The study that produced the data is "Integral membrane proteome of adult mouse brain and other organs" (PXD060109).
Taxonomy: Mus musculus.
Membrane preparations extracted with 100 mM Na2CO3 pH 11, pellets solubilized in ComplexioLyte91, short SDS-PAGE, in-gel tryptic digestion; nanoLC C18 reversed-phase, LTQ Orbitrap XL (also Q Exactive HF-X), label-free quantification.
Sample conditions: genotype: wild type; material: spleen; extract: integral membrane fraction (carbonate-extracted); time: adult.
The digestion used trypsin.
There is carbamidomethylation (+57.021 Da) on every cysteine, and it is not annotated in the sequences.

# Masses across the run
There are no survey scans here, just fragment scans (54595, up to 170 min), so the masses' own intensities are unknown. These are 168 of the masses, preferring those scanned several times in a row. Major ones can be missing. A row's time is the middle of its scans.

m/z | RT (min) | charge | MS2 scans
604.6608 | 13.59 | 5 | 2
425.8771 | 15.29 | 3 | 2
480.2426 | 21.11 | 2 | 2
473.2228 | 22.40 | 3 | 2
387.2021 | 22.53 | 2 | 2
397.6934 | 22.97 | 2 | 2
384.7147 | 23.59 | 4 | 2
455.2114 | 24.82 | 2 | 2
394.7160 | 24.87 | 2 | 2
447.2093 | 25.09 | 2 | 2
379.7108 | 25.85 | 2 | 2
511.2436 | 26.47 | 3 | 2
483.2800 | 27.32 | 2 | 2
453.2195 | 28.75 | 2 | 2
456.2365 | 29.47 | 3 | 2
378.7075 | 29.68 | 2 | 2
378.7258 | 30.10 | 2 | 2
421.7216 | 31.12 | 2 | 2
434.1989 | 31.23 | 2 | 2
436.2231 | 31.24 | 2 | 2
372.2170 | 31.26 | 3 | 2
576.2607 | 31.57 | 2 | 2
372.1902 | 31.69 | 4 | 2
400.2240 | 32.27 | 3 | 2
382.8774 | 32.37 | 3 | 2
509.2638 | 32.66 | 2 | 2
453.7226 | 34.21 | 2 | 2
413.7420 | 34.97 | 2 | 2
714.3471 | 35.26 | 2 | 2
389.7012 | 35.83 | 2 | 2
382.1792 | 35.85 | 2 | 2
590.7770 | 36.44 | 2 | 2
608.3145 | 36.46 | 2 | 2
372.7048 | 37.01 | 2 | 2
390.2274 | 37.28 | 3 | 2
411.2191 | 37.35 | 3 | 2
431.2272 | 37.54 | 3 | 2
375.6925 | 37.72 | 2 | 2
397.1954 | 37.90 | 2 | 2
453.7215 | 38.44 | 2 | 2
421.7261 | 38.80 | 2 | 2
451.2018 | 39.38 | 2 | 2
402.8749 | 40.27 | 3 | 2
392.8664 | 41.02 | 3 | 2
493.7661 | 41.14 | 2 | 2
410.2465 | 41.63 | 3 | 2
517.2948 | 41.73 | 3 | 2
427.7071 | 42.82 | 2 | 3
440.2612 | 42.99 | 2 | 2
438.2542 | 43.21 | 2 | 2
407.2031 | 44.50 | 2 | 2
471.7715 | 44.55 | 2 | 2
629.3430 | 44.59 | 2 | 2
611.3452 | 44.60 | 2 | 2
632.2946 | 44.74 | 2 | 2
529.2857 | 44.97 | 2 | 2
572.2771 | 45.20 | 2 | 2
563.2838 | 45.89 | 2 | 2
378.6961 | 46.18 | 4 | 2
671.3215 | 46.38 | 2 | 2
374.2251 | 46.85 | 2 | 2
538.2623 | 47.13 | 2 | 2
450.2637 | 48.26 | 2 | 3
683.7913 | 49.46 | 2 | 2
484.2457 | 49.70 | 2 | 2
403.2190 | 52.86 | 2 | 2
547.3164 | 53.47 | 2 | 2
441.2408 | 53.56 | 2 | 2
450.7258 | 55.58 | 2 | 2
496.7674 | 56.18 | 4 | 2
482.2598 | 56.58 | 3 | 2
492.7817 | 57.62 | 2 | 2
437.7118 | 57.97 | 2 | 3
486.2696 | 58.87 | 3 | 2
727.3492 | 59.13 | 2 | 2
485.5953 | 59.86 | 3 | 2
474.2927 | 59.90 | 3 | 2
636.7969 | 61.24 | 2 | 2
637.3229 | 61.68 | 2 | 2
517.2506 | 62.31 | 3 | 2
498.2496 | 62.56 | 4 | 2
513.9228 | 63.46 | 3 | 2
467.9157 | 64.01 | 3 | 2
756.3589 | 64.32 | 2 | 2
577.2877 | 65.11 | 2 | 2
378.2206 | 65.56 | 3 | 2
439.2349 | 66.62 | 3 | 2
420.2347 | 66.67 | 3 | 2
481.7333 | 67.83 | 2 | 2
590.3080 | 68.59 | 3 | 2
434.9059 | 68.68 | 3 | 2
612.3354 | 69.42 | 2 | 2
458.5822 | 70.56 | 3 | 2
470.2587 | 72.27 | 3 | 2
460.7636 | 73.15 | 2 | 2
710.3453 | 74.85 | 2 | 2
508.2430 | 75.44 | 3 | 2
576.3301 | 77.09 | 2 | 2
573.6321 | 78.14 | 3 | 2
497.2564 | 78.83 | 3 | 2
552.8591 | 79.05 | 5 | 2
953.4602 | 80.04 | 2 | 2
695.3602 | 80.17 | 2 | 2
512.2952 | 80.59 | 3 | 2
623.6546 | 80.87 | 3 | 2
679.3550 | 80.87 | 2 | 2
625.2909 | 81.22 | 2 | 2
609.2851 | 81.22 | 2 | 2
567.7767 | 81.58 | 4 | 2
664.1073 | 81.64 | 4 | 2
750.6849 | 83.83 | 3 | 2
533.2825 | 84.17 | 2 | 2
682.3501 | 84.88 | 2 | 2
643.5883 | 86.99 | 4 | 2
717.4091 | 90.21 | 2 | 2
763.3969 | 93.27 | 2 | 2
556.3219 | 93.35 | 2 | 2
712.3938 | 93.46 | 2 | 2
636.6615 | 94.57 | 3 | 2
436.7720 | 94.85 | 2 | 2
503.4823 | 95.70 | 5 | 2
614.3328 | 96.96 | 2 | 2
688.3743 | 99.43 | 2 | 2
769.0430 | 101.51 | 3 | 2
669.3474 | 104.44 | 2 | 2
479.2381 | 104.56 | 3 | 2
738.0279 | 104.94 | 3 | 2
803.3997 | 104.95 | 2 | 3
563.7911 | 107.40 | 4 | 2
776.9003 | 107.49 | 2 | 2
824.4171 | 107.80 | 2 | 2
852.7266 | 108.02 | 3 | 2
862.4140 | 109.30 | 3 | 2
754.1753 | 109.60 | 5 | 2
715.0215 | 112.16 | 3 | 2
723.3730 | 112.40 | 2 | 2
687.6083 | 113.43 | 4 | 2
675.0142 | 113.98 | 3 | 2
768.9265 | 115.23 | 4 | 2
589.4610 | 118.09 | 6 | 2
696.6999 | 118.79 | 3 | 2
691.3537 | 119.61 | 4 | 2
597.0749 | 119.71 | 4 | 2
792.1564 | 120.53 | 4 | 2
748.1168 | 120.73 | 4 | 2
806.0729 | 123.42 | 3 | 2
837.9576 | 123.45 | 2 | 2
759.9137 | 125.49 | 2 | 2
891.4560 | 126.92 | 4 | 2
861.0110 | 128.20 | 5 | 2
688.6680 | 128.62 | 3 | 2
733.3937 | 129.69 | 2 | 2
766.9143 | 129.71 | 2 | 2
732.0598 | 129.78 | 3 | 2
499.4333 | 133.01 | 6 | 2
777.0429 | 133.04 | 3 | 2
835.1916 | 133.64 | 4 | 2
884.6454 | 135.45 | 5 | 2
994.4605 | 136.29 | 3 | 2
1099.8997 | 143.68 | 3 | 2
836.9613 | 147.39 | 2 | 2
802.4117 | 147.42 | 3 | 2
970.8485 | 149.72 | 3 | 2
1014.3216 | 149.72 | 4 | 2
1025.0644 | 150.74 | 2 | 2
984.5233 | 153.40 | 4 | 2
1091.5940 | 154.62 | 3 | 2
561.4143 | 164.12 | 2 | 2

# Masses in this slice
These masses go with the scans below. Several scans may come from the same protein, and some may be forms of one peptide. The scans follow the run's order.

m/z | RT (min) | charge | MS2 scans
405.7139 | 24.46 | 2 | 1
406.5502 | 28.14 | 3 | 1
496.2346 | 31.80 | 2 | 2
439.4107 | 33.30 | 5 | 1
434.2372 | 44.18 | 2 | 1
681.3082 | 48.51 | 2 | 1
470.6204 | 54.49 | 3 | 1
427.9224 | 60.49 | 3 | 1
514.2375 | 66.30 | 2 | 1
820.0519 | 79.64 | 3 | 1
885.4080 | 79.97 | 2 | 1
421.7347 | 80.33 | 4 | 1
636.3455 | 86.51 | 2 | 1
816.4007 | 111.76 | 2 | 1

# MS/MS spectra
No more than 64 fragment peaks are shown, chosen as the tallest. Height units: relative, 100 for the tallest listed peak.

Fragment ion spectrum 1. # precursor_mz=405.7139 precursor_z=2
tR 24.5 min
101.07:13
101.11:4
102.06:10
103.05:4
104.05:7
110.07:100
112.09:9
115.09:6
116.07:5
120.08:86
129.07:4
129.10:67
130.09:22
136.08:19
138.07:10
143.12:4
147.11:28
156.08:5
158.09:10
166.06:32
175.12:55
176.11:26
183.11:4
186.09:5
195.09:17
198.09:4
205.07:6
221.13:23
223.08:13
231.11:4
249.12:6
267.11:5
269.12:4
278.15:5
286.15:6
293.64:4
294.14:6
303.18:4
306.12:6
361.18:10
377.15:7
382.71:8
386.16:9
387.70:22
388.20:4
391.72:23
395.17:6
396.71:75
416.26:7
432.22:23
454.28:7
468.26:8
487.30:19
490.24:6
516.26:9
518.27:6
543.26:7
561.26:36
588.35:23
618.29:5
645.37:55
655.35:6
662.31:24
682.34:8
Peaks accounted for: y1 +R (175.12) | y2 +Q (303.18) | y3 +L (416.26) | y4 +A (487.30) | y5 +T (588.35) | y6 +G (645.37) | b1 +[Formyl]-H (166.06) | b2 +G (223.08) | b4 +TA (395.17) | b4++ (198.09) | y1-NH3 (158.09) | y2-NH3 (286.15) | b2-H2O (205.07) | b3-H2O (306.12) | b4-H2O (377.15) | b5-H2O (490.24) | b6-H2O (618.29) | a1 (138.07) | a2 (195.09) | p-H2O++ (396.71) | immonium Q (101.07) | immonium H (110.07) | immonium R-NH3 (112.09)
Plausible peptides:
#1 [Formyl]-HGTALQR	0.90
Source protein: Oxysterol-binding protein 1 (Osbp, Q3B7Z2)

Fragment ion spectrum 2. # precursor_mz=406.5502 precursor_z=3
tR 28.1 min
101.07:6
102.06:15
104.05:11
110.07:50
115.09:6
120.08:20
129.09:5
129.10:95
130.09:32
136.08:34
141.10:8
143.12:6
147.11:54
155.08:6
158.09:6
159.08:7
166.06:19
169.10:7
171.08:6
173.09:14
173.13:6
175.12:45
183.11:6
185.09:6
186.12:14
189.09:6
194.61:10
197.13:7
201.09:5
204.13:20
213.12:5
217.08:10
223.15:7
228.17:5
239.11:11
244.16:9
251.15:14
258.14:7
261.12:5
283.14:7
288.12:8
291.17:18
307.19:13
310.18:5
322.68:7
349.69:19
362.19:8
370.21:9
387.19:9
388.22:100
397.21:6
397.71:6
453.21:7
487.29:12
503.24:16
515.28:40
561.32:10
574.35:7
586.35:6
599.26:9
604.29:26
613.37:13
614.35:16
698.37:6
Peaks accounted for: y1 +K (147.11) | y2 +G (204.13) | y3 +S (291.17) | y4 +P (388.22) | y4++ (194.61) | y5 +D (503.24) | y6 +T (604.29) | b2 +KV (228.17) | b5 +TGE (515.28) | b5++ (258.14) | b6 +V (614.35) | y1-H2O (129.10) | y1-NH3 (130.09) | y2-H2O (186.12) | y4-H2O (370.21) | b7-NH3 (698.37) | b7-NH3++ (349.69) | a5 (487.29) | a6 (586.35) | TGE internal (288.12) | VTGE internal (387.19) | immonium E (102.06)
Plausible peptides:
#1 KVTGEVTDPSGK	0.99
Source protein: Oxysterol-binding protein 1 (Osbp, Q3B7Z2)

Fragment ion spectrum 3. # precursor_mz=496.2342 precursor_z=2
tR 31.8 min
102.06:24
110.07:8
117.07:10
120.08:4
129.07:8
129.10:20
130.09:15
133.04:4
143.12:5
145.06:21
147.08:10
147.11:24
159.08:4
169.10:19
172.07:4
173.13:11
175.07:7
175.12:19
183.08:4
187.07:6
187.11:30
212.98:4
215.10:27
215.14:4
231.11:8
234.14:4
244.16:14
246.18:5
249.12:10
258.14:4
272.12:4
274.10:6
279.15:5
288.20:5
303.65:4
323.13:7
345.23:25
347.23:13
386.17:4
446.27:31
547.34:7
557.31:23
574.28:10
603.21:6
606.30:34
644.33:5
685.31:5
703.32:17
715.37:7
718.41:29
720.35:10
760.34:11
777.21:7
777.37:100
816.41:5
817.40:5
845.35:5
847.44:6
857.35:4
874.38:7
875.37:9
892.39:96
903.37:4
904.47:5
Peaks accounted for: y1 +R (175.12) | y2 +L (288.20) | y3 +G (345.23) | y4 +T (446.27) | y5 +C (606.30) | y5++ (303.65) | y6 +N (720.35) | y7 +G (777.37) | y8 +D (892.39) | b2 +VD (215.10) | b3 +G (272.12) | b4 +N (386.17) | y6-NH3 (703.32) | y7-NH3 (760.34) | y8-H2O (874.38) | y8-NH3 (875.37) | a2 (187.11) | TG internal (159.08) | GN internal (172.07) | immonium C(cam) (133.04)
Plausible peptides:
#1 VDGNCTGLR	0.99
Source protein: Pancreatic alpha-amylase 2a5 (Amy2a5, P00688)

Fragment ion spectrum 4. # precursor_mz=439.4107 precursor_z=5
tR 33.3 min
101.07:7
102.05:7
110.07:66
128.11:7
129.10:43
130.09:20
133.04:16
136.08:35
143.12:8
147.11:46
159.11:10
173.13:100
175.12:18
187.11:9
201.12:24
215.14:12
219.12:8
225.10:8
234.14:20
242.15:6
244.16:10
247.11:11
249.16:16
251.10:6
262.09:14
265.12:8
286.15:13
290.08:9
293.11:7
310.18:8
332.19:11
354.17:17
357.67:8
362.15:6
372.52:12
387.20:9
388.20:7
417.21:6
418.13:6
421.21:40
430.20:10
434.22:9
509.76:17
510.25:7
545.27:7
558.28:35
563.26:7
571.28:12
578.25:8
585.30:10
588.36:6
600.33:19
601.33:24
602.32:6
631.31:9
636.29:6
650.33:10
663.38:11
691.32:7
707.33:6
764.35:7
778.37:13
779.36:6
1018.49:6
Peaks accounted for: y1 +K (147.11) | y2 +S (234.14) | y4 +AE (434.22) | y5 +H (571.28) | y5++ (286.15) | y10++ (509.76) | y11++ +P (558.28) | y11+++ (372.52) | b2 +SI (201.12) | y1-H2O (129.10) | y1-NH3 (130.09) | a2 (173.13) | VS-CO internal (159.11) | VS internal (187.11) | SH internal (225.10) | CE-CO internal (262.09) | CE internal (290.08) | immonium Q (101.07) | immonium E (102.05) | immonium H (110.07) | immonium C(cam) (133.04)
Plausible peptides:
#1 SICEQVSHHPPAAAHHAESK	0.90
Source protein: Oxysterol-binding protein 1 (Osbp, Q3B7Z2)

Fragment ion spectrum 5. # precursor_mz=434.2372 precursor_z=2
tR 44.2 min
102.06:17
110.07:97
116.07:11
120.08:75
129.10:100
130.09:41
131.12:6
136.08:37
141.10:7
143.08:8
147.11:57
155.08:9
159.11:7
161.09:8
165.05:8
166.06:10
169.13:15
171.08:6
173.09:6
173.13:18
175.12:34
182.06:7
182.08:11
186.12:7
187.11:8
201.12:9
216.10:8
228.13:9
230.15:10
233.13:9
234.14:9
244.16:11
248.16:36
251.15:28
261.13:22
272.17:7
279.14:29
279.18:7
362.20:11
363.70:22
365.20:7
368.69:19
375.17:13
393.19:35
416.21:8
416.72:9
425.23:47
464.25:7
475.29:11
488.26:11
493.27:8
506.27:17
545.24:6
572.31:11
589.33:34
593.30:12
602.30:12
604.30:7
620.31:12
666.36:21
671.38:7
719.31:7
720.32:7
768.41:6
Peaks accounted for: y1 +K (147.11) | y2 +T (248.16) | y3 +N (362.20) | y4 +L (475.29) | y5 +N (589.33) | y6++ +H (363.70) | b2 +[Formyl]-LH (279.14) | b3 +N (393.19) | b4 +L (506.27) | b5 +N (620.31) | y1-H2O (129.10) | y1-NH3 (130.09) | y2-H2O (230.15) | y5-NH3 (572.31) | b2-H2O (261.13) | b3-H2O (375.17) | b4-H2O (488.26) | b5-H2O (602.30) | a2 (251.15) | a3 (365.20) | p-H2O++ (425.23) | NT internal (216.10) | NL internal (228.13) | immonium H (110.07)
Plausible peptides:
#1 [Formyl]-LHNLNTK	0.90
Source protein: Pancreatic alpha-amylase 2a5 (Amy2a5, P00688) (or a close relative)

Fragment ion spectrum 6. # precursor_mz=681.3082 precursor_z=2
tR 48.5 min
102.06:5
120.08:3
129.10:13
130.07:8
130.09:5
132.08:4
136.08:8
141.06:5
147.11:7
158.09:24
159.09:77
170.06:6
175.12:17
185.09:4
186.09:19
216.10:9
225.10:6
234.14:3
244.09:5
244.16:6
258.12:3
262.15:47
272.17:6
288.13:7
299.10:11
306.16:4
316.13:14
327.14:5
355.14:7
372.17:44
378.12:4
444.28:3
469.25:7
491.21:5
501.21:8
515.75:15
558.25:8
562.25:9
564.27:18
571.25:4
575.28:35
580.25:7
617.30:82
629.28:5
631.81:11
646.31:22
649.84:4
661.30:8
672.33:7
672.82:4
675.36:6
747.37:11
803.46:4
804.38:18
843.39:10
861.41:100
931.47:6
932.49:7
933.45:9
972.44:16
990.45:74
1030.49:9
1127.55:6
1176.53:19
Peaks accounted for: y1 +R (175.12) | y2 +S (262.15) | y5 +PTD (575.28) | y6 +A (646.31) | y7 +T (747.37) | y8 +G (804.38) | y9 +G (861.41) | y10 +E (990.45) | y11 +W (1176.53) | b2 +NA (186.09) | b3 +W (372.17) | b4 +E (501.21) | y5-NH3 (558.25) | y6-NH3 (629.28) | y9-H2O (843.39) | y10-H2O (972.44) | y11-NH3++ (580.25) | b3-NH3 (355.14) | a2 (158.09) | GGT internal (216.10) | EGG internal (244.09) | AW internal (258.12) | WE-CO internal (288.13) | WE internal (316.13) | immonium E (102.06) | immonium W (159.09)
Plausible peptides:
#1 NAWEGGTAPTDSR	0.99
Source protein: Oxysterol-binding protein 1 (Osbp, Q3B7Z2)

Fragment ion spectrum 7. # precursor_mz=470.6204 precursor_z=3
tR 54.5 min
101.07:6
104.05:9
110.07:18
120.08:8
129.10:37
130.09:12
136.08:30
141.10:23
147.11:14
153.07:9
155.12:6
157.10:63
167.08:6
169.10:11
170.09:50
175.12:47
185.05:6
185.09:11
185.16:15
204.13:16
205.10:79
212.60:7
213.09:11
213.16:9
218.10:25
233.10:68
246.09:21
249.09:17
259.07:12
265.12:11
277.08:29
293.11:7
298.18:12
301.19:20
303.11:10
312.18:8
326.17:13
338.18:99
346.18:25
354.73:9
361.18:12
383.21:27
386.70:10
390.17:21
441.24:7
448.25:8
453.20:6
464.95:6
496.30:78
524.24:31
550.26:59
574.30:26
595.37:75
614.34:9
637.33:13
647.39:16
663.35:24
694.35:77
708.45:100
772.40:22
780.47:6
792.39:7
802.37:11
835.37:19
Peaks accounted for: y1 +K (147.11) | y2 +G (204.13) | y7 (780.47) | b8++ (441.24) | y1-H2O (129.10) | y1-NH3 (130.09) | p-NH3+++ (464.95) | immonium H (110.07)
Plausible peptides:
#1 KVTTTVHNIIVGK	0.90
Source protein: Oxysterol-binding protein 1 (Osbp, Q3B7Z2)
Likely interfering peptide: TMLVIAHR [z=2] - y1 (175.12) | b2 (233.10) | y2 (312.18) | b3 (346.18) | y3 (383.21) | y4 (496.30) | y5 (595.37) | y6 (708.45)

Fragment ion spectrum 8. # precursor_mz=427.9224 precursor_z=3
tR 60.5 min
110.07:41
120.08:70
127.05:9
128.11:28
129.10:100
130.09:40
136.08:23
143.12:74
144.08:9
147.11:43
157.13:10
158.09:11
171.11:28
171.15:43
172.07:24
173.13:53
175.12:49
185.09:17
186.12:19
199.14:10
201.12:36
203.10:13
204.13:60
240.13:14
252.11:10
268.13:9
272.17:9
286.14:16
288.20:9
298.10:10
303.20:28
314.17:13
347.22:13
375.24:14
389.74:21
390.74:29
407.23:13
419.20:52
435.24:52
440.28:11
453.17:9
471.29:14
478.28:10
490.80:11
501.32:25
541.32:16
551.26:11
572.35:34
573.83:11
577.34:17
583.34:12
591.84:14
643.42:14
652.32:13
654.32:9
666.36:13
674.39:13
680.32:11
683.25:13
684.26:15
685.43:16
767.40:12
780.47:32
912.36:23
Relative to scan 7, this peptide measures about 128.09 Da lighter. The peaks in common include that scan's y1, y2 and y7.
Peaks accounted for: y1 +K (147.11) | y2 +G (204.13) | y3 +V (303.20) | y6 +NII (643.42) | y7 +H (780.47) | y7++ (390.74) | y8++ +V (440.28) | y9++ +T (490.80) | y10++ +T (541.32) | y11++ +T (591.84) | b2 +VT (201.12) | y1-H2O (129.10) | y1-NH3 (130.09) | y2-H2O (186.12) | a2 (173.13) | HNII internal (478.28) | immonium H (110.07)
Plausible peptides:
#1 VTTTVHNIIVGK	0.99
Source protein: Oxysterol-binding protein 1 (Osbp, Q3B7Z2)

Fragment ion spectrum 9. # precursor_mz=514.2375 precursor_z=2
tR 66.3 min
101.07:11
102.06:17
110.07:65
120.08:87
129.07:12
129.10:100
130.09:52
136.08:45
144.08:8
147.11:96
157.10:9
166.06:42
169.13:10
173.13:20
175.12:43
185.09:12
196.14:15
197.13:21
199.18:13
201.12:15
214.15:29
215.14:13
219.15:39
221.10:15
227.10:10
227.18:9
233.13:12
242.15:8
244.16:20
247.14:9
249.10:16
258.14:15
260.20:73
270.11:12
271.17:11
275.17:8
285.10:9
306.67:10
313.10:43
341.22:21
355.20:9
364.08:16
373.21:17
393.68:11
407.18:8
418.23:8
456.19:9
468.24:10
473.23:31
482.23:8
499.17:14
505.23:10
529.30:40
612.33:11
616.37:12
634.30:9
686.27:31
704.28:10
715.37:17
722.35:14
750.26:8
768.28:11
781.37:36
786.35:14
Peaks accounted for: y1 +K (147.11) | y2 +I (260.20) | y5 +PGD (529.30) | b1 +[Formyl]-H (166.06) | b2 +M[Oxidation] (313.10) | b6 (768.28) | y1-H2O (129.10) | y1-NH3 (130.09) | b2-CH4SO (249.10) | b6-CH4SO (704.28) | b6-H2O (750.26) | a2 (285.10) | p-H2O++ (505.23) | PGD internal (270.11) | WPGD internal (456.19) | immonium H (110.07)
Plausible peptides:
#1 [Formyl]-HM[Oxidation]WPGDIK	0.90
Source protein: Pancreatic alpha-amylase 2a5 (Amy2a5, P00688) (or a close relative)

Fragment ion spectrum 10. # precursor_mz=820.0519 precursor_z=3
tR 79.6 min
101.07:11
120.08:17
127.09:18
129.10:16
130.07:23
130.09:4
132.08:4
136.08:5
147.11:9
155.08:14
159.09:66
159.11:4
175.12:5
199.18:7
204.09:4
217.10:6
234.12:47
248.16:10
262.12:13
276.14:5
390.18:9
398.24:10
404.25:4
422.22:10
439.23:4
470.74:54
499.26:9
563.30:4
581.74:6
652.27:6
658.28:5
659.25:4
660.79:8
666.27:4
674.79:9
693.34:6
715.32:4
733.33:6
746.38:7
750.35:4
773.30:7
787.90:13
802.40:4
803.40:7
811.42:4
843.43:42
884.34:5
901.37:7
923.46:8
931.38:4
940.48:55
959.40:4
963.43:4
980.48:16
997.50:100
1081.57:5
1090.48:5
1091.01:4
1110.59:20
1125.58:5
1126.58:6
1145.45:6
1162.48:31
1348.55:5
Peaks accounted for: y1 +K (147.11) | y2 +T (248.16) | y4 +GV (404.25) | y7 +NNN (746.38) | y8 +P (843.43) | y8++ (422.22) | y9 +P (940.48) | y9++ (470.74) | y10 +G (997.50) | y10++ (499.26) | y11 +I (1110.59) | b2 +NF (262.12) | b3 +Q (390.18) | b10 (1162.48) | b10++ (581.74) | b11 +W (1348.55) | b11++ (674.79) | y1-H2O (129.10) | y1-NH3 (130.09) | y9-NH3 (923.46) | y10-NH3 (980.48) | b10-NH3 (1145.45) | b11-NH3++ (666.27) | a2 (234.12) | GP-CO internal (127.09) | GP internal (155.08) | FQ internal (276.14) | immonium Q (101.07) | immonium F (120.08) | immonium W (159.09)
Plausible peptides:
#1 NFQN[Deamidated]GKDQNDWIGPPNNNGVTK	0.80
#2 NFQNGKDQN[Deamidated]DWIGPPNNNGVTK	0.10
The fragments leave the site open.
Source protein: Pancreatic alpha-amylase 2a5 (Amy2a5, P00688)

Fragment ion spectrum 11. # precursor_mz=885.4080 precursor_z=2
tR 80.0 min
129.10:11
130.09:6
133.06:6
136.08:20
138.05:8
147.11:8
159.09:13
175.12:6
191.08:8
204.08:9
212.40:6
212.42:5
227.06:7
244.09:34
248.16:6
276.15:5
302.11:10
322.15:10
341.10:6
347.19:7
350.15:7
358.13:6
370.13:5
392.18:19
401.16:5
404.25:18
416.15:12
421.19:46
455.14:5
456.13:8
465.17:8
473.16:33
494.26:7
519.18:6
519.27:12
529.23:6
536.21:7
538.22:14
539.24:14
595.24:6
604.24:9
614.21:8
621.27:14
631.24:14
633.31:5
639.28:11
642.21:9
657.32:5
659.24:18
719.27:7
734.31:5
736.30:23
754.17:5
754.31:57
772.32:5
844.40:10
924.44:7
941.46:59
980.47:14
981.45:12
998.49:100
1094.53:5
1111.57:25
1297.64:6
Peaks accounted for: y1 +K (147.11) | y2 +T (248.16) | y4 +GV (404.25) | y5 +N[Deamidated] (519.27) | y6 +N (633.31) | y8 +PN (844.40) | y9 +P (941.46) | y10 +G (998.49) | y11 +I (1111.57) | y12 +W (1297.64) | b2 +DQ (244.09) | b3 +N (358.13) | b4 +D (473.16) | b5 +W (659.24) | b6 +I (772.32) | y1-H2O (129.10) | y1-NH3 (130.09) | y9-NH3 (924.44) | y10-H2O (980.47) | y10-NH3 (981.45) | y11-NH3 (1094.53) | b2-NH3 (227.06) | b3-NH3 (341.10) | b4-NH3 (456.13) | b5-NH3 (642.21) | b6-H2O (754.31) | a5 (631.24) | NDW internal (416.15) | NDWI internal (529.23) | PPNNN[Deamidated] internal (538.22) | PPNNN[Deamidated]G internal (595.24) | immonium W (159.09)
Plausible peptides:
#1 DQNDWIGPPNNN[Deamidated]GVTK	0.98
Source protein: Pancreatic alpha-amylase 2a5 (Amy2a5, P00688)

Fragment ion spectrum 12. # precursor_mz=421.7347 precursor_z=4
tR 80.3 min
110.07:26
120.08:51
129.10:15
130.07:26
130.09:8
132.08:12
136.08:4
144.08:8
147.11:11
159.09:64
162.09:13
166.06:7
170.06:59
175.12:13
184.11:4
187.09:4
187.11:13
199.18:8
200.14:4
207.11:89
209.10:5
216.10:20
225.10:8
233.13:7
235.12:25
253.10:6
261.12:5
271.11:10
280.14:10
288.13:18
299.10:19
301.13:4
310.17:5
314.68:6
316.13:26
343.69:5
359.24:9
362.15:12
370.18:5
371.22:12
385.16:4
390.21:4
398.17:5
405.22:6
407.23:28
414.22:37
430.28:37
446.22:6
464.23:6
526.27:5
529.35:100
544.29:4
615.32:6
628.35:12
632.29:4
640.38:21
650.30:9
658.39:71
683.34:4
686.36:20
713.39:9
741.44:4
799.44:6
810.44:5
Peaks accounted for: y1 +K (147.11) | y6 (628.35) | y6++ (314.68) | y7 +I (741.44) | y7++ (371.22) | b6 (683.34) | y1-H2O (129.10) | y1-NH3 (130.09) | a2 (187.11) | immonium F (120.08)
Plausible peptides:
#1 DVKPENFLIGRPGNK	0.90
Source protein: Casein kinase I isoform gamma-3 (Csnk1g3, Q8C4X2)
Likely interfering peptide: SFPHAGTWLAAHPYK [z=4] - y2 (310.17) | y3 (407.23) | y4 (544.29) | y5 (615.32) | y6 (686.36) | y7 (799.44)

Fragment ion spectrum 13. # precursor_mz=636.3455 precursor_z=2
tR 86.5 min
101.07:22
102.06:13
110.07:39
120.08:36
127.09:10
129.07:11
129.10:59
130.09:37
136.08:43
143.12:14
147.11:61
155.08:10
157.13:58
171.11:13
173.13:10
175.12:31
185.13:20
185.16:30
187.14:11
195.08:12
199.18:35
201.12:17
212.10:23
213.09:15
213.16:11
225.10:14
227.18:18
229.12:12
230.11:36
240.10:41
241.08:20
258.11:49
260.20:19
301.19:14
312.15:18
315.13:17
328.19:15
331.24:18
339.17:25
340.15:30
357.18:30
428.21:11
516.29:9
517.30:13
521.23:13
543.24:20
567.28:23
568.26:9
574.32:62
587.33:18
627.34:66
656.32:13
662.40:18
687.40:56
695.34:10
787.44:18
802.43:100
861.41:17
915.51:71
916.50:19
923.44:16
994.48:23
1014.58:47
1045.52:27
Peaks accounted for: y1 +K (147.11) | y2 +I (260.20) | y3 +A (331.24) | y5 +GE (517.30) | y6 +G (574.32) | y7 +L (687.40) | y8 +D (802.43) | y9 +I (915.51) | y10 +V (1014.58) | b2 +QE (258.11) | b3 +V (357.18) | y1-H2O (129.10) | y1-NH3 (130.09) | b2-H2O (240.10) | b2-NH3 (241.08) | b3-H2O (339.17) | b3-NH3 (340.15) | b5-H2O (567.28) | b5-NH3 (568.26) | b9-H2O (923.44) | b10-H2O (994.48) | a1 (101.07) | a2 (230.11) | p-H2O++ (627.34) | LG-CO internal (143.12) | AI-CO internal (157.13) | LG internal (171.11) | AI internal (185.13) | VI-CO internal (185.16) | EV-CO internal (201.12) | VI internal (213.16) | EV internal (229.12) | GGEA internal (315.13) | VID internal (328.19) | immonium E (102.06)
Plausible peptides:
#1 QEVIDLGGEAIK	0.99
Source protein: Pancreatic alpha-amylase 2a5 (Amy2a5, P00688)

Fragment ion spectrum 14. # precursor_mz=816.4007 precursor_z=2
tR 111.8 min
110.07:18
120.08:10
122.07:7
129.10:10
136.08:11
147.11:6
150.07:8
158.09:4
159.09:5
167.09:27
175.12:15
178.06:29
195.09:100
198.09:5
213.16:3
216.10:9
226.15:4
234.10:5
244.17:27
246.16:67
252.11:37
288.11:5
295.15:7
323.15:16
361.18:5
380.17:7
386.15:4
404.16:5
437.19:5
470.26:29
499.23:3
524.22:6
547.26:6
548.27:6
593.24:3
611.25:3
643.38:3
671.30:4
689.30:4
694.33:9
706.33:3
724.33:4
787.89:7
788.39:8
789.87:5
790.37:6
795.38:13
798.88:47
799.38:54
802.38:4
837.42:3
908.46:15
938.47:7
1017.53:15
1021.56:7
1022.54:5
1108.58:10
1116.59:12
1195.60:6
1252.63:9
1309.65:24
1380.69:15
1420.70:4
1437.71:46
Peaks accounted for: y1 +R (175.12) | y2 +A (246.16) | y3 +D (361.18) | y4 +W (547.26) | y5 +F (694.33) | y6 +T (795.38) | y7 +L (908.46) | y8 +I (1021.56) | y9 +S (1108.58) | y10 +S (1195.60) | y11 +G (1252.63) | y12 +G (1309.65) | y13 +A (1380.69) | y14 +G (1437.71) | y15++ +H (787.89) | b2 +GH (195.09) | b3 +G (252.11) | b4 +A (323.15) | b5 +G (380.17) | b6 +G (437.19) | b7 +S (524.22) | b8 +S (611.25) | b9 +I (724.33) | b10 +L (837.42) | b11 +T (938.47) | y1-NH3 (158.09) | y14-NH3 (1420.70) | b3-H2O (234.10) | b8-H2O (593.24) | b9-H2O (706.33) | a2 (167.09) | a4 (295.15) | immonium H (110.07) | immonium F (120.08) | immonium W (159.09) | y15++ 13C (788.39)
Plausible peptides:
#1 GHGAGGSSILTFWDAR	0.99
Source protein: Pancreatic alpha-amylase 2a5 (Amy2a5, P00688)

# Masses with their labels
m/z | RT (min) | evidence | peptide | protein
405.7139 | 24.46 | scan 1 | [Formyl]-HGTALQR | Osbp
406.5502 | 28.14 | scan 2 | KVTGEVTDPSGK | Osbp
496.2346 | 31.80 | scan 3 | VDGNCTGLR | Amy2a5
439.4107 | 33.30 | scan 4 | SICEQVSHHPPAAAHHAESK | Osbp
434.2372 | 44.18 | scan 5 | [Formyl]-LHNLNTK | Amy2a5 (or a close relative)
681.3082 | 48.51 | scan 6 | NAWEGGTAPTDSR | Osbp
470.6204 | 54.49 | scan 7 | KVTTTVHNIIVGK | Osbp
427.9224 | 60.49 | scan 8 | VTTTVHNIIVGK | Osbp
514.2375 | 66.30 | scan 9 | [Formyl]-HM[Oxidation]WPGDIK | Amy2a5 (or a close relative)
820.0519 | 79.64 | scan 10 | NFQN[Deamidated]GKDQNDWIGPPNNNGVTK (site uncertain) | Amy2a5
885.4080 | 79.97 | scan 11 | DQNDWIGPPNNN[Deamidated]GVTK | Amy2a5
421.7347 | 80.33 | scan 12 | DVKPENFLIGRPGNK | Csnk1g3
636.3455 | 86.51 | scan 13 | QEVIDLGGEAIK | Amy2a5
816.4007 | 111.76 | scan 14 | GHGAGGSSILTFWDAR | Amy2a5

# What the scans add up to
- Scans 1, 2, 4, 6, 7 and 8: 6 peptides of Oxysterol-binding protein 1 (Osbp, Q3B7Z2). These scans cover residues 229-235, 513-532, 575-587, 624-635 and 702-714 of its 805 residues.
- Scans 3, 5, 9, 10, 11, 13 and 14: 7 peptides of Pancreatic alpha-amylase 2a5 (Amy2a5, P00688). These scans cover residues 213-220, 226-232, 244-255, 316-331, 359-380 and 470-478 of its 508 residues. 2 of the peptides could also come from a close relative.